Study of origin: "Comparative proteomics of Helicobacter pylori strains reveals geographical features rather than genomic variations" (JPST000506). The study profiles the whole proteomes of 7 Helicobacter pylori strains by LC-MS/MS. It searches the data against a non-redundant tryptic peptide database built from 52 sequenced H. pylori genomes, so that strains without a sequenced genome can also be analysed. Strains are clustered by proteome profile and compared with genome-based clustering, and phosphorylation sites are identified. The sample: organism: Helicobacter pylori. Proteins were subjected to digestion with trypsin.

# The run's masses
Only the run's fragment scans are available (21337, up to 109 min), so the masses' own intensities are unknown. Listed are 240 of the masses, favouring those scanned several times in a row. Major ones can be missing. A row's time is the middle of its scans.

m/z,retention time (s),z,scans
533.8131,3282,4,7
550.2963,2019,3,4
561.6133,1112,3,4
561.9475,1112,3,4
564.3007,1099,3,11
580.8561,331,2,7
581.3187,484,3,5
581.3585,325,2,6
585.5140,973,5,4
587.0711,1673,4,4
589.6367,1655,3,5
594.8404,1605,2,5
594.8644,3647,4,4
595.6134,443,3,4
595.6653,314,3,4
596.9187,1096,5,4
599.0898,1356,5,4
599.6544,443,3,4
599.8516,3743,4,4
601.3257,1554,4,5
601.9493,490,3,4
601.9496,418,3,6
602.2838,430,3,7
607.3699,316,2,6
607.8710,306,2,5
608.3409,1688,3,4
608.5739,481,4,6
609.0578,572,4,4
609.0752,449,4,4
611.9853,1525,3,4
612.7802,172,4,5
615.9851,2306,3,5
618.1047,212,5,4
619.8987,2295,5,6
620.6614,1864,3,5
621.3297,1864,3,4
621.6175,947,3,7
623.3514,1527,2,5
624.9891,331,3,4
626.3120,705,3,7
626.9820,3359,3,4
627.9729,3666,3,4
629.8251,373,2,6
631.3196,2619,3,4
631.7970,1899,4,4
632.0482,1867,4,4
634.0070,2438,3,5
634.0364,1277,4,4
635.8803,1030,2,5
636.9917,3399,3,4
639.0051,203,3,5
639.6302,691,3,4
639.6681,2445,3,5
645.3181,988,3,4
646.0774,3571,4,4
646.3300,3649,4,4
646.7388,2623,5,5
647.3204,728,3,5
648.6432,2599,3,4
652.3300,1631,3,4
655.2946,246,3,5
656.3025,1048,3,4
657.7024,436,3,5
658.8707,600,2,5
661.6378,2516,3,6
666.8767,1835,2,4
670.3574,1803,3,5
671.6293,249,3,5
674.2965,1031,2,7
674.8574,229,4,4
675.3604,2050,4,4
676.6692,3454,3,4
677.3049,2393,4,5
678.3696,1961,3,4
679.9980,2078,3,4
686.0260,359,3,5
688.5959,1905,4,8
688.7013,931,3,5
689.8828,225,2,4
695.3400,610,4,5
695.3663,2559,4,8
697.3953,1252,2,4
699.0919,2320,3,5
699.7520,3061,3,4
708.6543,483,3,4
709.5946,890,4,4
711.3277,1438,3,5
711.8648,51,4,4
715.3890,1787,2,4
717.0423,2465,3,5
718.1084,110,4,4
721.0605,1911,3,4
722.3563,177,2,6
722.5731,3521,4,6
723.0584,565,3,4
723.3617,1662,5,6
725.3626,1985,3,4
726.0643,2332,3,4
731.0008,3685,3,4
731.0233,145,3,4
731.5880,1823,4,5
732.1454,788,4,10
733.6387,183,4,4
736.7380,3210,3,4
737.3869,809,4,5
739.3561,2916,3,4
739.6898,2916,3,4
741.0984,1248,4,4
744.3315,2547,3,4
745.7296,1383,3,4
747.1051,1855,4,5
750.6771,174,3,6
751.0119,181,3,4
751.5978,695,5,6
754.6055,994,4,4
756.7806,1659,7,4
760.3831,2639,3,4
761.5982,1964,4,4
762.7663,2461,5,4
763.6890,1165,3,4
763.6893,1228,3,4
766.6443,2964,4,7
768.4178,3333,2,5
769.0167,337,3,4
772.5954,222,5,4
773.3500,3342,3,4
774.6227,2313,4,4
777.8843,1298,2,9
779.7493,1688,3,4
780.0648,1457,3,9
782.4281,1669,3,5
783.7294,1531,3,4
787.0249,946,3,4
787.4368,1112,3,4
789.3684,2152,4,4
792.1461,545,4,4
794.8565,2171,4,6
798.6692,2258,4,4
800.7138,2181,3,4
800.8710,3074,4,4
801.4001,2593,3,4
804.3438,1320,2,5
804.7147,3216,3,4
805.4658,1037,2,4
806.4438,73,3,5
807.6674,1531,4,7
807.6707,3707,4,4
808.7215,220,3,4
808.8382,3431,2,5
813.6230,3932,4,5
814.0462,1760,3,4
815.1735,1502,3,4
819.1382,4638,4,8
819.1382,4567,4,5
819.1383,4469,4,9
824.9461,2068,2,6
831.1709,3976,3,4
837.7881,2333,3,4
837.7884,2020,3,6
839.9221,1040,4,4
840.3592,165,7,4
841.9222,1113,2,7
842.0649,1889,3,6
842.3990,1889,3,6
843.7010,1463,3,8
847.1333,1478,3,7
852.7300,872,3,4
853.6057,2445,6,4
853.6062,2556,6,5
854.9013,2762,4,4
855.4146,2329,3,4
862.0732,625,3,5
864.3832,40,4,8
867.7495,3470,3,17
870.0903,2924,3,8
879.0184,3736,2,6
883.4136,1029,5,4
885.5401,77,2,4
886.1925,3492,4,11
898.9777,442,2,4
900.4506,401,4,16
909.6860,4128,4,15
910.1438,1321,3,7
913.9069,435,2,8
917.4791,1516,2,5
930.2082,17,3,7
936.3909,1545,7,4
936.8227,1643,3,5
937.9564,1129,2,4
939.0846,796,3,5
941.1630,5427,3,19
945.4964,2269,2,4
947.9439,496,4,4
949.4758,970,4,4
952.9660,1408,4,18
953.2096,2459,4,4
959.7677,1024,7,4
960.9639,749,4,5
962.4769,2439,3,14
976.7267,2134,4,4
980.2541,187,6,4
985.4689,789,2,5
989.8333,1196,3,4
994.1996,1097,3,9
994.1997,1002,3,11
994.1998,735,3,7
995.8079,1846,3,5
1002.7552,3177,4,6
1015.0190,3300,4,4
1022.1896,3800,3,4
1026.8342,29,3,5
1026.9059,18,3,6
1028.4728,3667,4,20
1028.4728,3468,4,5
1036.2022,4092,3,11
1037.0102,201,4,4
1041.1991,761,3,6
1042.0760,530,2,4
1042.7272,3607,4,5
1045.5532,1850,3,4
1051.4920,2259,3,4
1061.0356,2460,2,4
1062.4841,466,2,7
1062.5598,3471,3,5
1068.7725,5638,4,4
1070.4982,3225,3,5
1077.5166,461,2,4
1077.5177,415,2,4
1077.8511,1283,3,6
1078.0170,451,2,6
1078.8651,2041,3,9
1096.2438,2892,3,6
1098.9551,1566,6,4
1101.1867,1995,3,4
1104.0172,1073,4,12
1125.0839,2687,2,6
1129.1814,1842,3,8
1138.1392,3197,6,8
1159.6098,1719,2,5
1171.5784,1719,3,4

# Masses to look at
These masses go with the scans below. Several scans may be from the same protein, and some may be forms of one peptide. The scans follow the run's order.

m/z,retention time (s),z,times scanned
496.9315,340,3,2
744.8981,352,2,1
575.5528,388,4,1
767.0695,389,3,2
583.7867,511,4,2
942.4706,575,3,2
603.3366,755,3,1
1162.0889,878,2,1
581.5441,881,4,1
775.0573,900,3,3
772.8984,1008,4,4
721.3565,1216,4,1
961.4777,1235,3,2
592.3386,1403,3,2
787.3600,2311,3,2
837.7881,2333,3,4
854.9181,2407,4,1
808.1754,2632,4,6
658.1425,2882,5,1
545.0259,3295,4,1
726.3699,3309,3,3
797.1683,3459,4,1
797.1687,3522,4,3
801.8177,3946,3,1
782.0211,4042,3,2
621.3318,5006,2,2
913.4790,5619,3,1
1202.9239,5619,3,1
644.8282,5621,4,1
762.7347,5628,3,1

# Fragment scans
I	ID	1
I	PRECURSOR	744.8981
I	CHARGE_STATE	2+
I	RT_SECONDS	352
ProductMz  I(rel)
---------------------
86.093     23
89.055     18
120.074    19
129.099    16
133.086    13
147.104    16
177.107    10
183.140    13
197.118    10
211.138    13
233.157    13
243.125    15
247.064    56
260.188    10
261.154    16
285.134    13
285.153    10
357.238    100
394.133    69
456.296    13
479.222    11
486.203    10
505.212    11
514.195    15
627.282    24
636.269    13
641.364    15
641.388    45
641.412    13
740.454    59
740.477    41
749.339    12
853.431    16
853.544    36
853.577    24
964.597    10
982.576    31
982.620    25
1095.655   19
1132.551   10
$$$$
Peptide matches:
- MDFLEIVGQVPLK	very likely, 90%
Interpreted peaks: 357.238 (y3), 394.133 (b3), 740.454 (y7), 641.388 (y6), 853.544 (y8), 982.576 (y9), 86.093 (L/I immonium), 1095.655 (y10), 129.099 (y1-H2O), 636.269 (b5), 749.339 (b6), 1132.551 (b10), 260.188 (y2), 285.153 (internal VGQ)

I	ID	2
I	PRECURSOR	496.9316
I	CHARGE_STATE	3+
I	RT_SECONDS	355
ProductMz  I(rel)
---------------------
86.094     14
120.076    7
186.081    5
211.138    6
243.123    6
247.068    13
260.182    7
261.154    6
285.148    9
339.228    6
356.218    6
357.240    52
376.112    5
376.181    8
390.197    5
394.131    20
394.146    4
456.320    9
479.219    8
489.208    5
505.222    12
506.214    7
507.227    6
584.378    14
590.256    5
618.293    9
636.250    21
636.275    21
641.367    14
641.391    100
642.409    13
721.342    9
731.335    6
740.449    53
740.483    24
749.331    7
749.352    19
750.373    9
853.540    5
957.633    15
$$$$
Same neutral mass as scan 1, at another charge and at about the same time. Shared peaks include scan 1's b5, b6, y6 and y8.
Peptide matches:
- MDFLEIVGQVPLK	near certain, 99%
Interpreted peaks: 641.391 (y6), 636.275 (b5), 749.352 (b6), 86.094 (L/I immonium), 584.378 (y5), 456.320 (y4), 356.218 (internal LEI), 507.227 (b4), 731.335 (b6-H2O), 853.540 (y8), 489.208 (b4-H2O), 394.146 (b3)

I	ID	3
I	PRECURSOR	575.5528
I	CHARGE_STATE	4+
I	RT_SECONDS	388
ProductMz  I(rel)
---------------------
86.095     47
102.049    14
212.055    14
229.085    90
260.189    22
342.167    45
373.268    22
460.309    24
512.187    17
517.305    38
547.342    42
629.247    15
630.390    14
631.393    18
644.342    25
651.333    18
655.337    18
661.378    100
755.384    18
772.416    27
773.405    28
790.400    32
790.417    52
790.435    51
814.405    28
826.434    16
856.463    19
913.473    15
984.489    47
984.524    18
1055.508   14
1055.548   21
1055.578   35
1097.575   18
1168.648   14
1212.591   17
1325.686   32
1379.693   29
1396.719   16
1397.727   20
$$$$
Peptide matches:
- NNIASLELHYLGAIENSSLLK	very likely, 90%
Interpreted peaks: 661.378 (y6), 790.435 (y7), 86.095 (L/I immonium), 547.342 (y5), 1325.686 (b12), 1379.693 (b13-NH3), 773.405 (y7-NH3), 772.416 (y7-H2O), 460.309 (y4), 1397.727 (b13 iso1), 1396.719 (b13)

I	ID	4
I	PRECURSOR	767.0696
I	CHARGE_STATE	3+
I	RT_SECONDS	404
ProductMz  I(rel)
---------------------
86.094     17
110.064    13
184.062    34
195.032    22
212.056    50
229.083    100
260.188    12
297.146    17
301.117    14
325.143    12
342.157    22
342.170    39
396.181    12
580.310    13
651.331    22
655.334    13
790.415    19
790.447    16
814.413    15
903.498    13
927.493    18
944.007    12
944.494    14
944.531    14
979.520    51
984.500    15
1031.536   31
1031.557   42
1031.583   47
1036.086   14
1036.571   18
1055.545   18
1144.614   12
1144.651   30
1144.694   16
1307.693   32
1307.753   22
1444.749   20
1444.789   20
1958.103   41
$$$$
Peptide matches:
- NNIASLELHYLGAIENSSLLK	very likely, 90%
Interpreted peaks: 979.520 (y18++), 1031.583 (y10), 342.170 (b3), 1307.693 (b12-H2O), 1144.651 (y11), 1444.789 (y13), 790.415 (y7), 86.094 (L/I immonium), 1036.086 (y19++), 903.498 (y8), 325.143 (b3-NH3), 944.007 (y17++), 396.181 (b4-NH3)

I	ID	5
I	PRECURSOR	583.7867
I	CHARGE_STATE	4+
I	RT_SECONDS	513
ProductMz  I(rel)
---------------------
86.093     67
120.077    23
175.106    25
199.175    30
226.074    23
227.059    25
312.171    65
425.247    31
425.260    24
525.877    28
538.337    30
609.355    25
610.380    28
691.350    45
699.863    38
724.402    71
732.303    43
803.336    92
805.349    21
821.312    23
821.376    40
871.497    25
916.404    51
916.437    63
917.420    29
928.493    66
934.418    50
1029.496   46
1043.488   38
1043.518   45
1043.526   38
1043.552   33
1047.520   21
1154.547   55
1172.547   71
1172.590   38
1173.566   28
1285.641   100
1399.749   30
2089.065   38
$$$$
Peptide matches:
- ENPNHSAAILLEDGFDALLHR	very likely, 90%
Interpreted peaks: 1285.641 (y11), 803.336 (b8-H2O), 724.402 (y6), 86.093 (L/I immonium), 928.493 (y8), 312.171 (y2), 916.437 (b9-H2O), 1154.547 (y10-H2O), 934.418 (b9), 1029.496 (b10-H2O), 691.350 (y12-NH3++), 732.303 (b7-H2O), 1043.526 (y9), 1172.590 (y10), 2089.065 (y19), 699.863 (y12++), 538.337 (y4), 917.420 (b9-NH3), 425.260 (y3), 1047.520 (b10)

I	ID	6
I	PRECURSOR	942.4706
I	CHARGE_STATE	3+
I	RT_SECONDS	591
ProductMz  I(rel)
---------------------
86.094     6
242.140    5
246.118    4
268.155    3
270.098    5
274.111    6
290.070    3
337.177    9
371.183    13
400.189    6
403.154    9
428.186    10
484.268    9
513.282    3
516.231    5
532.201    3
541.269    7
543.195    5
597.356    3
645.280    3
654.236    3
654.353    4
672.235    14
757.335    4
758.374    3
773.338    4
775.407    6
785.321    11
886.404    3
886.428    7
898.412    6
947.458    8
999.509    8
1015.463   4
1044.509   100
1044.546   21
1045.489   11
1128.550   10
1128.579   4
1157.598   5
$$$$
Peptide matches:
- LQEIIC(cam)EIEPGLC(cam)LIPGDSGEEILK	very likely, 90%
Interpreted peaks: 1044.509 (y10), 1128.550 (b9), 484.268 (b4), 947.458 (y9), 999.509 (b8), 886.428 (b7), 86.094 (L/I immonium), 775.407 (y7), 1157.598 (y11), 597.356 (b5), 532.201 (internal C(cam)EIE)

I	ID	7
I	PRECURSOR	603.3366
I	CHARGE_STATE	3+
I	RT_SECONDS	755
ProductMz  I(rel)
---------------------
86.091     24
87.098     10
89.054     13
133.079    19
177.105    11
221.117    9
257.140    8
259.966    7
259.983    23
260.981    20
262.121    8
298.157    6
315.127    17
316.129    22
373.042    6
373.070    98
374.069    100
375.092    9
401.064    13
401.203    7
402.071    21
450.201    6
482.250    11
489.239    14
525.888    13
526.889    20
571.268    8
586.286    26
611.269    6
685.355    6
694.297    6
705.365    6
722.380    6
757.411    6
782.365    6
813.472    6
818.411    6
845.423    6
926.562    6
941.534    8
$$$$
Peptide matches: unidentified

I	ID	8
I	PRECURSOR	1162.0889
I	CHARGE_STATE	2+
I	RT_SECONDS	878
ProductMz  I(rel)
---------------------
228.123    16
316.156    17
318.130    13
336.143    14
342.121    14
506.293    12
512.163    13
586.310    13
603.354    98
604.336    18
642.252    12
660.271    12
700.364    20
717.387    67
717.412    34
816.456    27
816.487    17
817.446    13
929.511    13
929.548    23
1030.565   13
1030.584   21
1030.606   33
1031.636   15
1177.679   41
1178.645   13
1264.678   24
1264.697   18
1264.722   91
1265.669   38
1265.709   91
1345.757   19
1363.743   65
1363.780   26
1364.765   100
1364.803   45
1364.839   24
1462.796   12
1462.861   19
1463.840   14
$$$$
Peptide matches:
- LNSTEDNSVVSFTLVNPFALR	near certain, 99%
Interpreted peaks: 603.354 (y5), 1177.679 (y10), 717.412 (y6), 1030.606 (y9), 1363.780 (y12), 929.548 (y8), 700.364 (y6-NH3), 1345.757 (y12-H2O), 1462.861 (y13), 1264.697 (y11), 816.487 (y7), 318.130 (internal STE), 660.271 (b6)

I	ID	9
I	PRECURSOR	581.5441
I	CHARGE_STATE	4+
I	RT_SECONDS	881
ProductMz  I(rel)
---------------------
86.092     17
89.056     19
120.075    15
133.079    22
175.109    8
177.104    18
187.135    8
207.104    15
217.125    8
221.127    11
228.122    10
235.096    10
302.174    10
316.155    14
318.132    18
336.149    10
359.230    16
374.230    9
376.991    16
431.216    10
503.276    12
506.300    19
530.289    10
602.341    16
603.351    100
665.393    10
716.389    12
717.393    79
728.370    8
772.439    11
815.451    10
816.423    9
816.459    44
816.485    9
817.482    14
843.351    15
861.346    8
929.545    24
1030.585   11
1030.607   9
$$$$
Same neutral mass as scan 8, at another charge and at about the same time. Shared peaks include that scan's y5, y8 and y9.
Peptide matches:
- LNSTEDNSVVSFTLVNPFALR	very likely, 90%
Interpreted peaks: 603.351 (y5), 717.393 (y6), 816.459 (y7), 929.545 (y8), 506.300 (y4), 359.230 (y3), 1030.585 (y9), 336.149 (internal SFT), 861.346 (b8)

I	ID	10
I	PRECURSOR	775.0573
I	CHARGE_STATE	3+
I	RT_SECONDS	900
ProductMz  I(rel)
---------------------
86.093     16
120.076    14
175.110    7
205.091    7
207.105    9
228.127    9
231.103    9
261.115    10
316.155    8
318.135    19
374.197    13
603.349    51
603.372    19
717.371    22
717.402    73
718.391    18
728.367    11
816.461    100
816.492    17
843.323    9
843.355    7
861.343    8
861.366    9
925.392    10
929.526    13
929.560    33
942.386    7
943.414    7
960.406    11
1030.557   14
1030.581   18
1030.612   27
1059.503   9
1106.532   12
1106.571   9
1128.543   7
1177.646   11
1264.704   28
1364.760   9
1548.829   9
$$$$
Same neutral mass as scan 9, at another charge and at about the same time. The peaks in common include scan 9's b8, y6, y7 and y8.
Peptide matches:
- LNSTEDNSVVSFTLVNPFALR	very likely, 90%
Interpreted peaks: 816.461 (y7), 717.402 (y6), 929.560 (y8), 1264.704 (y11), 1030.612 (y9), 603.372 (y5), 861.366 (b8), 1059.503 (b10), 1128.543 (b11-H2O), 843.355 (b8-H2O), 943.414 (b9-NH3)

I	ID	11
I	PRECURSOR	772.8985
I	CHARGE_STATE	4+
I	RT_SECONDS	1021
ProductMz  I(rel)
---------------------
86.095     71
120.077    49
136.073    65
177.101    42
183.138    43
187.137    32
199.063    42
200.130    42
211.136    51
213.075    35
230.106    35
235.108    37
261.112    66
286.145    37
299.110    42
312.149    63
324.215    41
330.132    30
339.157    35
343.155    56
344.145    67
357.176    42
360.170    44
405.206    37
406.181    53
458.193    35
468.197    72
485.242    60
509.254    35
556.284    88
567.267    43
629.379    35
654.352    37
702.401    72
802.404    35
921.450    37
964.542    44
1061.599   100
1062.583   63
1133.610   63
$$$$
Peptide matches:
- GALNEVPIIYNQTSTQNIAPYVVDEVLK	toss-up, 60%
Interpreted peaks: 1061.599 (y9), 702.401 (y6), 86.095 (L/I immonium), 344.145 (internal VDE), 136.073 (Y immonium), 485.242 (b5), 964.542 (y8), 567.267 (b6-NH3), 357.176 (internal LNE)

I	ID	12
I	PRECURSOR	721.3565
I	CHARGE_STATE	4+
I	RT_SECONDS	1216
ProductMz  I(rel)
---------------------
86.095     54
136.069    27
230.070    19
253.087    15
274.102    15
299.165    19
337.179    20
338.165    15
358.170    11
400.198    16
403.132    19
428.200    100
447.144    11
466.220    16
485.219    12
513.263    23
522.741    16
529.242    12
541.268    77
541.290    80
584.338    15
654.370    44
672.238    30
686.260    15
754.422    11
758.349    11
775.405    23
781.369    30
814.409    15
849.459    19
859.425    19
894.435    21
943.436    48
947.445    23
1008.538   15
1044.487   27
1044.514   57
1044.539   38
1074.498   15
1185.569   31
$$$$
Peptide matches:
- (cam)-LQEIIC(cam)EIEPGLC(cam)LIPGDSGEEILK	toss-up, 40%
Interpreted peaks: 541.290 (b4), 1044.514 (y10), 86.095 (L/I immonium), 943.436 (b7), 654.370 (b5), 1185.569 (b9), 947.445 (y9), 775.405 (y7), 849.459 (y16++), 299.165 (b2), 274.102 (internal SGE), 814.409 (b6)

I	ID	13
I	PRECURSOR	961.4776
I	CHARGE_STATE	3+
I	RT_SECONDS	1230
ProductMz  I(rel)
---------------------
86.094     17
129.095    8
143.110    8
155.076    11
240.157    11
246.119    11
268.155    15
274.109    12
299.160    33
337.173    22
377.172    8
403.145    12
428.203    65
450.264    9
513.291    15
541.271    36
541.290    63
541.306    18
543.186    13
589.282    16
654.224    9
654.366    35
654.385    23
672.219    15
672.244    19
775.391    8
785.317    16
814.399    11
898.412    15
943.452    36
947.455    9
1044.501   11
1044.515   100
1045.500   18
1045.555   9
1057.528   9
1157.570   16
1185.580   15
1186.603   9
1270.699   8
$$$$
Peptide matches:
- (cam)-LQEIIC(cam)EIEPGLC(cam)LIPGDSGEEILK	toss-up, 40%
Interpreted peaks: 1044.515 (y10), 541.290 (b4), 943.452 (b7), 654.366 (internal PGLC(cam)LI), 654.385 (b5), 86.094 (L/I immonium), 1185.580 (b9), 403.145 (internal SGEE), 814.399 (b6), 947.455 (y9), 1270.699 (y12)

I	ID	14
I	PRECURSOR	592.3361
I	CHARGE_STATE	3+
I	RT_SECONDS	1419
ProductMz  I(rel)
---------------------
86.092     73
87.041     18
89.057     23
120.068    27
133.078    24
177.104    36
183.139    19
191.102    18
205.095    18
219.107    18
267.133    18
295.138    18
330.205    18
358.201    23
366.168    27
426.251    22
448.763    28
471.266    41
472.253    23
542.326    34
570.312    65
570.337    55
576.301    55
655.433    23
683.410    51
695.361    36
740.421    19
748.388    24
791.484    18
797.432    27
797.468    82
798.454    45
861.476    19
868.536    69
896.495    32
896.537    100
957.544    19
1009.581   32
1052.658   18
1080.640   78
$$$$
Peptide matches:
- RSGGIVIGGVIAPIFFAT	very likely, 90%
Interpreted peaks: 896.537 (b10), 797.468 (b9), 1080.640 (b12), 868.536 (a10), 570.337 (b6), 683.410 (b7), 471.266 (b5), 448.763 (b10++), 120.068 (y1), 748.388 (y7-H2O), 861.476 (y8-H2O), 1052.658 (a12), 191.102 (y2)

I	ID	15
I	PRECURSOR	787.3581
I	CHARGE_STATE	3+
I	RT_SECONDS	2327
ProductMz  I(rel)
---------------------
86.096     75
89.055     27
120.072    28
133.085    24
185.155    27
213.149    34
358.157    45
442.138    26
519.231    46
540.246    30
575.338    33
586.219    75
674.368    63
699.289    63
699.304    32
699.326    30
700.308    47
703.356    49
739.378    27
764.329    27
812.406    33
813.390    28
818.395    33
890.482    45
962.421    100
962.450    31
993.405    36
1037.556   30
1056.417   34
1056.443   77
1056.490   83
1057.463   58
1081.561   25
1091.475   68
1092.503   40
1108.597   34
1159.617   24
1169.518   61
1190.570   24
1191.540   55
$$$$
Peptide matches:
- VLADM(ox)AM(ox)NDMQAFESVLESVK	very likely, 85%
Interpreted peaks: 86.096 (L/I immonium), 890.482 (y8), 993.405 (b9), 1108.597 (y10), 575.338 (y5), 1037.556 (y9), 764.329 (b7)

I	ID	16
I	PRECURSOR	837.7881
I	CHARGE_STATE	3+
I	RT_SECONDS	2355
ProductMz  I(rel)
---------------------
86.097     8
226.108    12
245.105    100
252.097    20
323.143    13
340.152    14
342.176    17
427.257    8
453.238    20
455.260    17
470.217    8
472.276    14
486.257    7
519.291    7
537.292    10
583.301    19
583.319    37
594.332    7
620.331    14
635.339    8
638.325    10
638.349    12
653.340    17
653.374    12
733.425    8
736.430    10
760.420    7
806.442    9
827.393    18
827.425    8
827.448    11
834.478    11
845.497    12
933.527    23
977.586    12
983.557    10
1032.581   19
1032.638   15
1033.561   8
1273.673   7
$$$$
Peptide matches: unassigned

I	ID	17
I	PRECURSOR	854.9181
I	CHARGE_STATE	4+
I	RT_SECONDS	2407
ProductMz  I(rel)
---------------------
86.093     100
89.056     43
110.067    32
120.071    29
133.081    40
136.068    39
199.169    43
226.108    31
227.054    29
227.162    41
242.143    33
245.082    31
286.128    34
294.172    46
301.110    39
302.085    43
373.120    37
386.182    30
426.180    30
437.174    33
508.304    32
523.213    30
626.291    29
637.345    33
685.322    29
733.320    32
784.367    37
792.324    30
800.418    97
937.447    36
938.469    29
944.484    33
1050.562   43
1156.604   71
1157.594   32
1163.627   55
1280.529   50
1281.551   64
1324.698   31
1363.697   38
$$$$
Peptide matches:
- ILQDEGIEFVFTHANNPQEALLHYETLFK	toss-up, 60%
Interpreted peaks: 86.093 (L/I immonium), 800.418 (y6), 1163.627 (y9), 1050.562 (y8), 1363.697 (y11), 944.484 (y16++), 637.345 (y5), 508.304 (y4)

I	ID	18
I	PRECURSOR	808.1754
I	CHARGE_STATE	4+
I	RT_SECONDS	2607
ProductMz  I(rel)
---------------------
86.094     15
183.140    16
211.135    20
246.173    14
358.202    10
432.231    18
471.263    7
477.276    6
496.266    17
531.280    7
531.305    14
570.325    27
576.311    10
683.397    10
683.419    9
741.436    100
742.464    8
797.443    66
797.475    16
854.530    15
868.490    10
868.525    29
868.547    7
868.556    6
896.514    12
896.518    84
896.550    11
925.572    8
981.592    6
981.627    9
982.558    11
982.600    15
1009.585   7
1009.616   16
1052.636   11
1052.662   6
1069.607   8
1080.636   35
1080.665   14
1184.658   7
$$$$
Compared with scan 14, this peptide measures about 1454.69 Da heavier. Shared peaks include scan 14's b5, b6, b7, b9 and b10.
Peptide matches:
- RSGGIVIGGVIAPIFFATC(cam)EDSGALPIVADVK	very likely, 90%
Interpreted peaks: 741.436 (y7), 896.518 (b10), 570.325 (b6), 797.475 (b9), 1009.616 (b11), 982.600 (y10), 854.530 (y8), 86.094 (L/I immonium), 1080.665 (b12), 531.305 (y5), 683.419 (b7), 925.572 (y9), 1069.607 (y11), 1184.658 (y12), 471.263 (b5)

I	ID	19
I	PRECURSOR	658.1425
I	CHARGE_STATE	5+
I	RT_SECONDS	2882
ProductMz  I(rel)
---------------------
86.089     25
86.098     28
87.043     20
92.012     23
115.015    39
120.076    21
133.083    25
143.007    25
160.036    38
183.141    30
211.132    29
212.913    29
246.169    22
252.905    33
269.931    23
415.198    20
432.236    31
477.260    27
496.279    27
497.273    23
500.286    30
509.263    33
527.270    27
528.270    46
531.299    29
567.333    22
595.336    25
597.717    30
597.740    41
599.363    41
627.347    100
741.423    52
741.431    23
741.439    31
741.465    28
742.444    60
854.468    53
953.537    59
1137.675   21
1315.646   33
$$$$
Peptide matches:
- (cam)-RSGGIVIGGVIAPIFFATC(cam)EDSGALPIVADVK	toss-up, 40%
Interpreted peaks: 627.347 (b6), 953.537 (b10), 854.468 (b9), 432.236 (y4), 741.439 (y7), 531.299 (y5), 595.336 (internal PIVADV), 415.198 (b4)

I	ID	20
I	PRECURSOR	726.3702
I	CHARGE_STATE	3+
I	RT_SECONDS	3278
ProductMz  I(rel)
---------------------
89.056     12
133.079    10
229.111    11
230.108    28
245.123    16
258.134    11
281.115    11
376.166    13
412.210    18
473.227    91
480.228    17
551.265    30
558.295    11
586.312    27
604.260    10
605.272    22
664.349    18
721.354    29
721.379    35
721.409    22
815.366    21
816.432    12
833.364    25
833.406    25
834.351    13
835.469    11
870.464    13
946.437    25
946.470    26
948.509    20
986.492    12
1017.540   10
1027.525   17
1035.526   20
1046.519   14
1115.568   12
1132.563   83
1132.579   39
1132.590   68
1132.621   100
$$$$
Peptide matches:
- TQMPFLDLVPSNLGLAGFEK	very likely, 90%
Interpreted peaks: 1132.590 (y11), 721.379 (y7), 230.108 (b2), 946.470 (b8), 605.272 (b5), 815.366 (b7-H2O), 948.509 (y9), 1035.526 (y10), 1027.525 (b9-H2O), 376.166 (internal MPF), 1115.568 (y11-NH3), 558.295 (y11-NH3++), 1017.540 (y10-H2O)

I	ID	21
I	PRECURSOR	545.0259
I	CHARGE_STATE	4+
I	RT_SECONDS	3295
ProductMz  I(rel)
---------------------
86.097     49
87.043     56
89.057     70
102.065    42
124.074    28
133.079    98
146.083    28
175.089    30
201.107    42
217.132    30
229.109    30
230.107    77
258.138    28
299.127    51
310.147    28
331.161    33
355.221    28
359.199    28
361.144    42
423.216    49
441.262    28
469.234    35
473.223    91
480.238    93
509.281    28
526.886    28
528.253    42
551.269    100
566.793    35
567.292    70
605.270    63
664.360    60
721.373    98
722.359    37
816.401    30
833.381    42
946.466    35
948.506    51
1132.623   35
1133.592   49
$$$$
Same neutral mass as scan 20, in a different charge state and at about the same time. The peaks in common include that scan's b2, b5, b8, y7 and y9.
Peptide matches:
- TQMPFLDLVPSNLGLAGFEK	very likely, 90%
Interpreted peaks: 551.269 (y5), 721.373 (y7), 480.238 (y4), 230.107 (b2), 605.270 (b5), 664.360 (y6), 948.506 (y9), 423.216 (y3), 86.097 (L/I immonium), 833.381 (b7), 361.144 (b3), 469.234 (internal PSNLG), 566.793 (y11++), 946.466 (b8), 258.138 (y2-H2O), 509.281 (y10-H2O++)

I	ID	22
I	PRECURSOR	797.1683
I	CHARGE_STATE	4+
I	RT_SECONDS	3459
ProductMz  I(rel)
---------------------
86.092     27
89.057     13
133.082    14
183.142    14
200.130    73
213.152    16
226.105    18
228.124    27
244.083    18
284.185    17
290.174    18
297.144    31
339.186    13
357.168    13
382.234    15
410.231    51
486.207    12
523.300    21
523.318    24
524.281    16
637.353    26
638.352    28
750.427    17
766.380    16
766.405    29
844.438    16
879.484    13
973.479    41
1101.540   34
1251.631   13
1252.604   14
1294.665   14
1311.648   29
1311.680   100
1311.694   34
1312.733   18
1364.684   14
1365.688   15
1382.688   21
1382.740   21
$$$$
Peptide matches:
- NIPQALIDQLEEGGILVAPIQENNEQVIK	very likely, 90%
Interpreted peaks: 973.479 (y8), 1101.540 (y9), 1311.694 (y11), 637.353 (b6), 523.318 (internal PQALI), 1382.740 (y12), 750.427 (b7), 844.438 (y7), 524.281 (b5), 1365.688 (y12-NH3), 1294.665 (y11-NH3), 1364.684 (b12)

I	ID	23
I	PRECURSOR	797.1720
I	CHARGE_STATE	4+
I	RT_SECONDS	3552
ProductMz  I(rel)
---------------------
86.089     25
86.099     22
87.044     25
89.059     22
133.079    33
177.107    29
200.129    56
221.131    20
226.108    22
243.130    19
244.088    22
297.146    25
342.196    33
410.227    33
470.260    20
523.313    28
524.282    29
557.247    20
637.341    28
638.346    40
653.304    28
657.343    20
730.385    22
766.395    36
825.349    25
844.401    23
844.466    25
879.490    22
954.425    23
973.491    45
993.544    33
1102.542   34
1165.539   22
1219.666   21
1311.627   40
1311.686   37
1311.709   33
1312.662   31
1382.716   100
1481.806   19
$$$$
The same precursor as scan 22, but 2 min later. Shared peaks include scan 22's b5, y8, y11 and y12.
Peptide matches:
- NIPQALIDQLEEGGILVAPIQENNEQVIK	very likely, 90%
Interpreted peaks: 1382.716 (y12), 973.491 (y8), 638.346 (internal PQALID), 1311.686 (y11), 993.544 (b9), 524.282 (b5), 844.466 (y7), 86.099 (L/I immonium), 470.260 (internal LIDQ), 1481.806 (y13)

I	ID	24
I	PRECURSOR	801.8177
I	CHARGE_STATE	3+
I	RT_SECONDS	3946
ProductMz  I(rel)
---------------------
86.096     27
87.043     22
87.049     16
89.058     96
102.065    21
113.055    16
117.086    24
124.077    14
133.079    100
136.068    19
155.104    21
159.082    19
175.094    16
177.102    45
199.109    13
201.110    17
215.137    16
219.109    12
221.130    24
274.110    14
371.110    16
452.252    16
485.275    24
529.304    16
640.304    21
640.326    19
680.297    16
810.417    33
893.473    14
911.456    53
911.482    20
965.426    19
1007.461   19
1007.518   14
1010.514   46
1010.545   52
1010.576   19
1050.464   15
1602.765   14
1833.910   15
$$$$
Peptide matches: not identified

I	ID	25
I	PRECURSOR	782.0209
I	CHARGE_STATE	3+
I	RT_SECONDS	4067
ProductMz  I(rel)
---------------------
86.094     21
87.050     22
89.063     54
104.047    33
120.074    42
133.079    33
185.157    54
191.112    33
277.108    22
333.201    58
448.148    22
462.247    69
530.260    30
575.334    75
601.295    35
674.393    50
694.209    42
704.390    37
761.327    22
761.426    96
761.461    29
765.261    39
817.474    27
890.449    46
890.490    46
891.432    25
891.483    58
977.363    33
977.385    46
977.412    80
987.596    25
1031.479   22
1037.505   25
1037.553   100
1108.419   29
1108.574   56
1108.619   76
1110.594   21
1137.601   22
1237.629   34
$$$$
Relative to scan 15, this peptide measures about 16.01 Da lighter. Shared peaks include that scan's y5, y8, y9 and y10. Shifted by that mass: scan 15's b9 to 977.412.
Peptide matches:
- VLADMAM(ox)NDMQAFESVLESVK	likely, 75%
- VLADMAMNDM(ox)QAFESVLESVK	long shot, 15%
Too few site-determining ions to place the modification firmly.
Interpreted peaks under the best match: 1037.553 (y9), 761.426 (y7), 977.412 (b9), 575.334 (y5), 462.247 (y4), 1108.574 (y10), 674.393 (y6), 890.490 (y8), 601.295 (b6), 530.260 (b5), 1108.419 (b10), 448.148 (internal AM(ox)ND), 86.094 (L/I immonium)

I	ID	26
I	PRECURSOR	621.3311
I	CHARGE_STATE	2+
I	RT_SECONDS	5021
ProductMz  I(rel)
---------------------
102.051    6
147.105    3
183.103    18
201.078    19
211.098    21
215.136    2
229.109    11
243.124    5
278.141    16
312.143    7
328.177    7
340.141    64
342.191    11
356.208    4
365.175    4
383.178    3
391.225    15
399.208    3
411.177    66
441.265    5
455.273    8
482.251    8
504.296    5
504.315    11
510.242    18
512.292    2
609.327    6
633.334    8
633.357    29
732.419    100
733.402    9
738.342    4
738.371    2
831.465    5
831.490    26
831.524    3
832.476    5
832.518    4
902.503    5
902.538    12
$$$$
Peptide matches:
- (pyro)-QVEAVVEILMK	near certain, 99%
Interpreted peaks: 732.419 (y6), 411.177 (b4), 340.141 (b3), 633.357 (y5), 831.490 (y7), 510.242 (b5), 902.538 (y8), 504.315 (y4), 609.327 (b6), 441.265 (internal VVEI), 738.371 (b7)

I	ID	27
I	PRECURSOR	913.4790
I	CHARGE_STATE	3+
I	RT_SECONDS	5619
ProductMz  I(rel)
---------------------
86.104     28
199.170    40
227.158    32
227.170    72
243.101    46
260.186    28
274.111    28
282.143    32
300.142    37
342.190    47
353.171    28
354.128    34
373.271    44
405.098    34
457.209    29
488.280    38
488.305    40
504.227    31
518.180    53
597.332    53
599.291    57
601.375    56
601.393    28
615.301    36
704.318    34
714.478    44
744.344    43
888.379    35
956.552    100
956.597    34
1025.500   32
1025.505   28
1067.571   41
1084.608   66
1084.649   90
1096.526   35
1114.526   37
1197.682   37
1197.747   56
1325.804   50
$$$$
Peptide matches:
- LLIC(cam)DEPTTALDAQIQNQILDLLK	very likely, 90%
Interpreted peaks: 1084.649 (y9), 1325.804 (y11), 714.478 (y6), 488.305 (y4), 1114.526 (b10), 1096.526 (b10-H2O), 1025.500 (b9-H2O), 601.393 (y5)

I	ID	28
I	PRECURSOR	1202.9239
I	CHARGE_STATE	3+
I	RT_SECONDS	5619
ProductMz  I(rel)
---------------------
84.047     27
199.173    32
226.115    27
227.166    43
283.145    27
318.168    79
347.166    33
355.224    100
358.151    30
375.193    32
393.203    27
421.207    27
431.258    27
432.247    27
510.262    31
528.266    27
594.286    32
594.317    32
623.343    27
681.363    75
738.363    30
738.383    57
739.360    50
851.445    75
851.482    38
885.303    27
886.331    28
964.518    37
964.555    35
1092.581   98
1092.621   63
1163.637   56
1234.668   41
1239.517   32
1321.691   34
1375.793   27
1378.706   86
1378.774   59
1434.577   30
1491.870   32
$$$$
Peptide matches:
- LIQPNN(deam)GGGGSNESSGFGLGSAILGSAAGAILGSYIGNK	long shot, 35%
- LIQPNNGGGGSNESSGFGLGSAILGSAAGAILGSYIGNK isolated at M+1	long shot, 30%
- LIQPNNGGGGSN(deam)ESSGFGLGSAILGSAAGAILGSYIGNK	long shot, 5%
- LIQPN(deam)NGGGGSNESSGFGLGSAILGSAAGAILGSYIGNK	long shot, 5%
Interpreted peaks under the best match: 1378.706 (y15), 681.363 (b6), 851.445 (y8), 1092.621 (y11), 738.383 (b7), 1163.637 (y12), 1234.668 (y13), 964.555 (y9), 1321.691 (y14), 594.317 (y5), 431.258 (y4), 421.207 (internal LGSY)

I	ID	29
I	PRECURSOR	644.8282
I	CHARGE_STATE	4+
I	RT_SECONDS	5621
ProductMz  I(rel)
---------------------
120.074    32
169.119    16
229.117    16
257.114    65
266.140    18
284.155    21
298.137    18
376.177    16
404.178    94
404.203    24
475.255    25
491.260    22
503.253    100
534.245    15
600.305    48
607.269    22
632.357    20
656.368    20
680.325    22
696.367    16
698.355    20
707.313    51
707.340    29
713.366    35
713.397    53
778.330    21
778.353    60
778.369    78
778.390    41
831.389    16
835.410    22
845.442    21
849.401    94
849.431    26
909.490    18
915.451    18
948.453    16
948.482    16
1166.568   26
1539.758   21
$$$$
Peptide matches:
- (cam)-AQFVPLPVSVSVEFAVAATDC(cam)IAK	toss-up, 40%
Interpreted peaks: 503.253 (b4), 849.401 (y8), 778.369 (y7), 713.397 (b6), 600.305 (b5), 707.340 (y6), 1166.568 (y11), 491.260 (y4), 948.482 (y9), 696.367 (b6-NH3), 831.389 (y8-H2O)

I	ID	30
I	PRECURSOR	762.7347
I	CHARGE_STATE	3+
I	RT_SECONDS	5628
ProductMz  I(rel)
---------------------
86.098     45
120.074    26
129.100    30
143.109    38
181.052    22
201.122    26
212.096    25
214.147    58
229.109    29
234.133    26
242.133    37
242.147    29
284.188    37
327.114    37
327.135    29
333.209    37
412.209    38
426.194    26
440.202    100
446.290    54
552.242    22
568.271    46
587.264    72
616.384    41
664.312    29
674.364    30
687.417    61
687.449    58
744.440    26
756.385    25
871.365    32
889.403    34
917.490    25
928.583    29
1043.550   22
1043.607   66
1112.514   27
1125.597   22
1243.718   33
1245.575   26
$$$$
Peptide matches:
- (cam)-IAPNDLFSQSIDQIAGLLVSK	long shot, 35%
Interpreted peaks: 1043.607 (y10), 687.449 (y7), 446.290 (y4), 568.271 (b5), 86.098 (L/I immonium), 333.209 (y3), 1243.718 (y12), 129.100 (y1-H2O), 928.583 (y9), 242.147 (b2), 1112.514 (b10-H2O), 917.490 (y17++)

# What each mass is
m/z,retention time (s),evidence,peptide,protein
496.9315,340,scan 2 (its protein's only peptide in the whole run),MDFLEIVGQVPLK,murA (rests on one peptide)
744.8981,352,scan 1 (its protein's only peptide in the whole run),MDFLEIVGQVPLK,murA (rests on one peptide)
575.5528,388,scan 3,NNIASLELHYLGAIENSSLLK,ylxH
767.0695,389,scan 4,NNIASLELHYLGAIENSSLLK,ylxH
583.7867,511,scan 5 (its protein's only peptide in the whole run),ENPNHSAAILLEDGFDALLHR,HP_0190 (rests on one peptide)
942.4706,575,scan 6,LQEIIC(cam)EIEPGLC(cam)LIPGDSGEEILK,ylxH
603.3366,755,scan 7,unlabelled,-
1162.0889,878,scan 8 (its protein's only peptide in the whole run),LNSTEDNSVVSFTLVNPFALR,a variant or close relative of fliW2 (rests on one peptide)
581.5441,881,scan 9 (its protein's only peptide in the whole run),LNSTEDNSVVSFTLVNPFALR,a variant or close relative of fliW2 (rests on one peptide)
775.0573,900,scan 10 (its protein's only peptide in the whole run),LNSTEDNSVVSFTLVNPFALR,a variant or close relative of fliW2 (rests on one peptide)
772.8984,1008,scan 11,GALNEVPIIYNQTSTQNIAPYVVDEVLK (uncertain),"a variant or close relative of Penicillin-binding protein (A0A2T6VQ77), if the peptide is right"
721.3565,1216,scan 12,(cam)-LQEIIC(cam)EIEPGLC(cam)LIPGDSGEEILK (only a guess),"ylxH, if the peptide is right"
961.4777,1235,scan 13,(cam)-LQEIIC(cam)EIEPGLC(cam)LIPGDSGEEILK (only a guess),"ylxH, if the peptide is right"
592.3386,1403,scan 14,RSGGIVIGGVIAPIFFAT,acnB
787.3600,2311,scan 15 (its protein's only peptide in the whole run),VLADM(ox)AM(ox)NDMQAFESVLESVK,rplT (rests on one peptide)
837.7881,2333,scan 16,unlabelled,-
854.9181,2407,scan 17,ILQDEGIEFVFTHANNPQEALLHYETLFK (uncertain),"a variant or close relative of Protein hydE (A0A7K1P1W0), if the peptide is right"
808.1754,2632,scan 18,RSGGIVIGGVIAPIFFATC(cam)EDSGALPIVADVK,acnB
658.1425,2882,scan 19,(cam)-RSGGIVIGGVIAPIFFATC(cam)EDSGALPIVADVK (only a guess),"acnB, if the peptide is right"
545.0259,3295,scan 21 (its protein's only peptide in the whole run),TQMPFLDLVPSNLGLAGFEK,ParA family protein (A0A1Q2PBS4) (rests on one peptide)
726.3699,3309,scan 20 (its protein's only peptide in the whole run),TQMPFLDLVPSNLGLAGFEK,ParA family protein (A0A1Q2PBS4) (rests on one peptide)
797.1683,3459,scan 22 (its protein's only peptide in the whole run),NIPQALIDQLEEGGILVAPIQENNEQVIK,pcm (rests on one peptide)
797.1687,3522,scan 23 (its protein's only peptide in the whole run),NIPQALIDQLEEGGILVAPIQENNEQVIK,pcm (rests on one peptide)
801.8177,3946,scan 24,unlabelled,-
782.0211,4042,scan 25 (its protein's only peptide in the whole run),VLADMAM(ox)NDMQAFESVLESVK (site uncertain),rplT (rests on one peptide)
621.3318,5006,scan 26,(pyro)-QVEAVVEILMK,a variant or close relative of acnB
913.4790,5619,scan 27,LLIC(cam)DEPTTALDAQIQNQILDLLK,ABC transporter ATP-binding protein (A0AAE7ANM6)
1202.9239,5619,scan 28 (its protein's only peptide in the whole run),LIQPNN(deam)GGGGSNESSGFGLGSAILGSAAGAILGSYIGNK (modification uncertain),a variant or close relative of HP_0232 (rests on one peptide)
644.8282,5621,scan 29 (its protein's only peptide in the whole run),(cam)-AQFVPLPVSVSVEFAVAATDC(cam)IAK (only a guess),"AHSG of Bos taurus, a contaminant, if the peptide is right (rests on one peptide)"
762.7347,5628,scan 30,(cam)-IAPNDLFSQSIDQIAGLLVSK (only a guess),"ylxH, if the peptide is right"

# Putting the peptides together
- Scans 3, 4 and 6: 2 peptides of Flagellum site-determining protein YlxH (ylxH, O25678). These scans cover residues 93-117 and 217-237 of its 294 residues. Scans 12, 13 and 30 may belong here too.
- Scans 14, 18 and 26: 3 peptides of Aconitate hydratase B (acnB, P56418) or of its close relatives. Scan 19 may belong here too.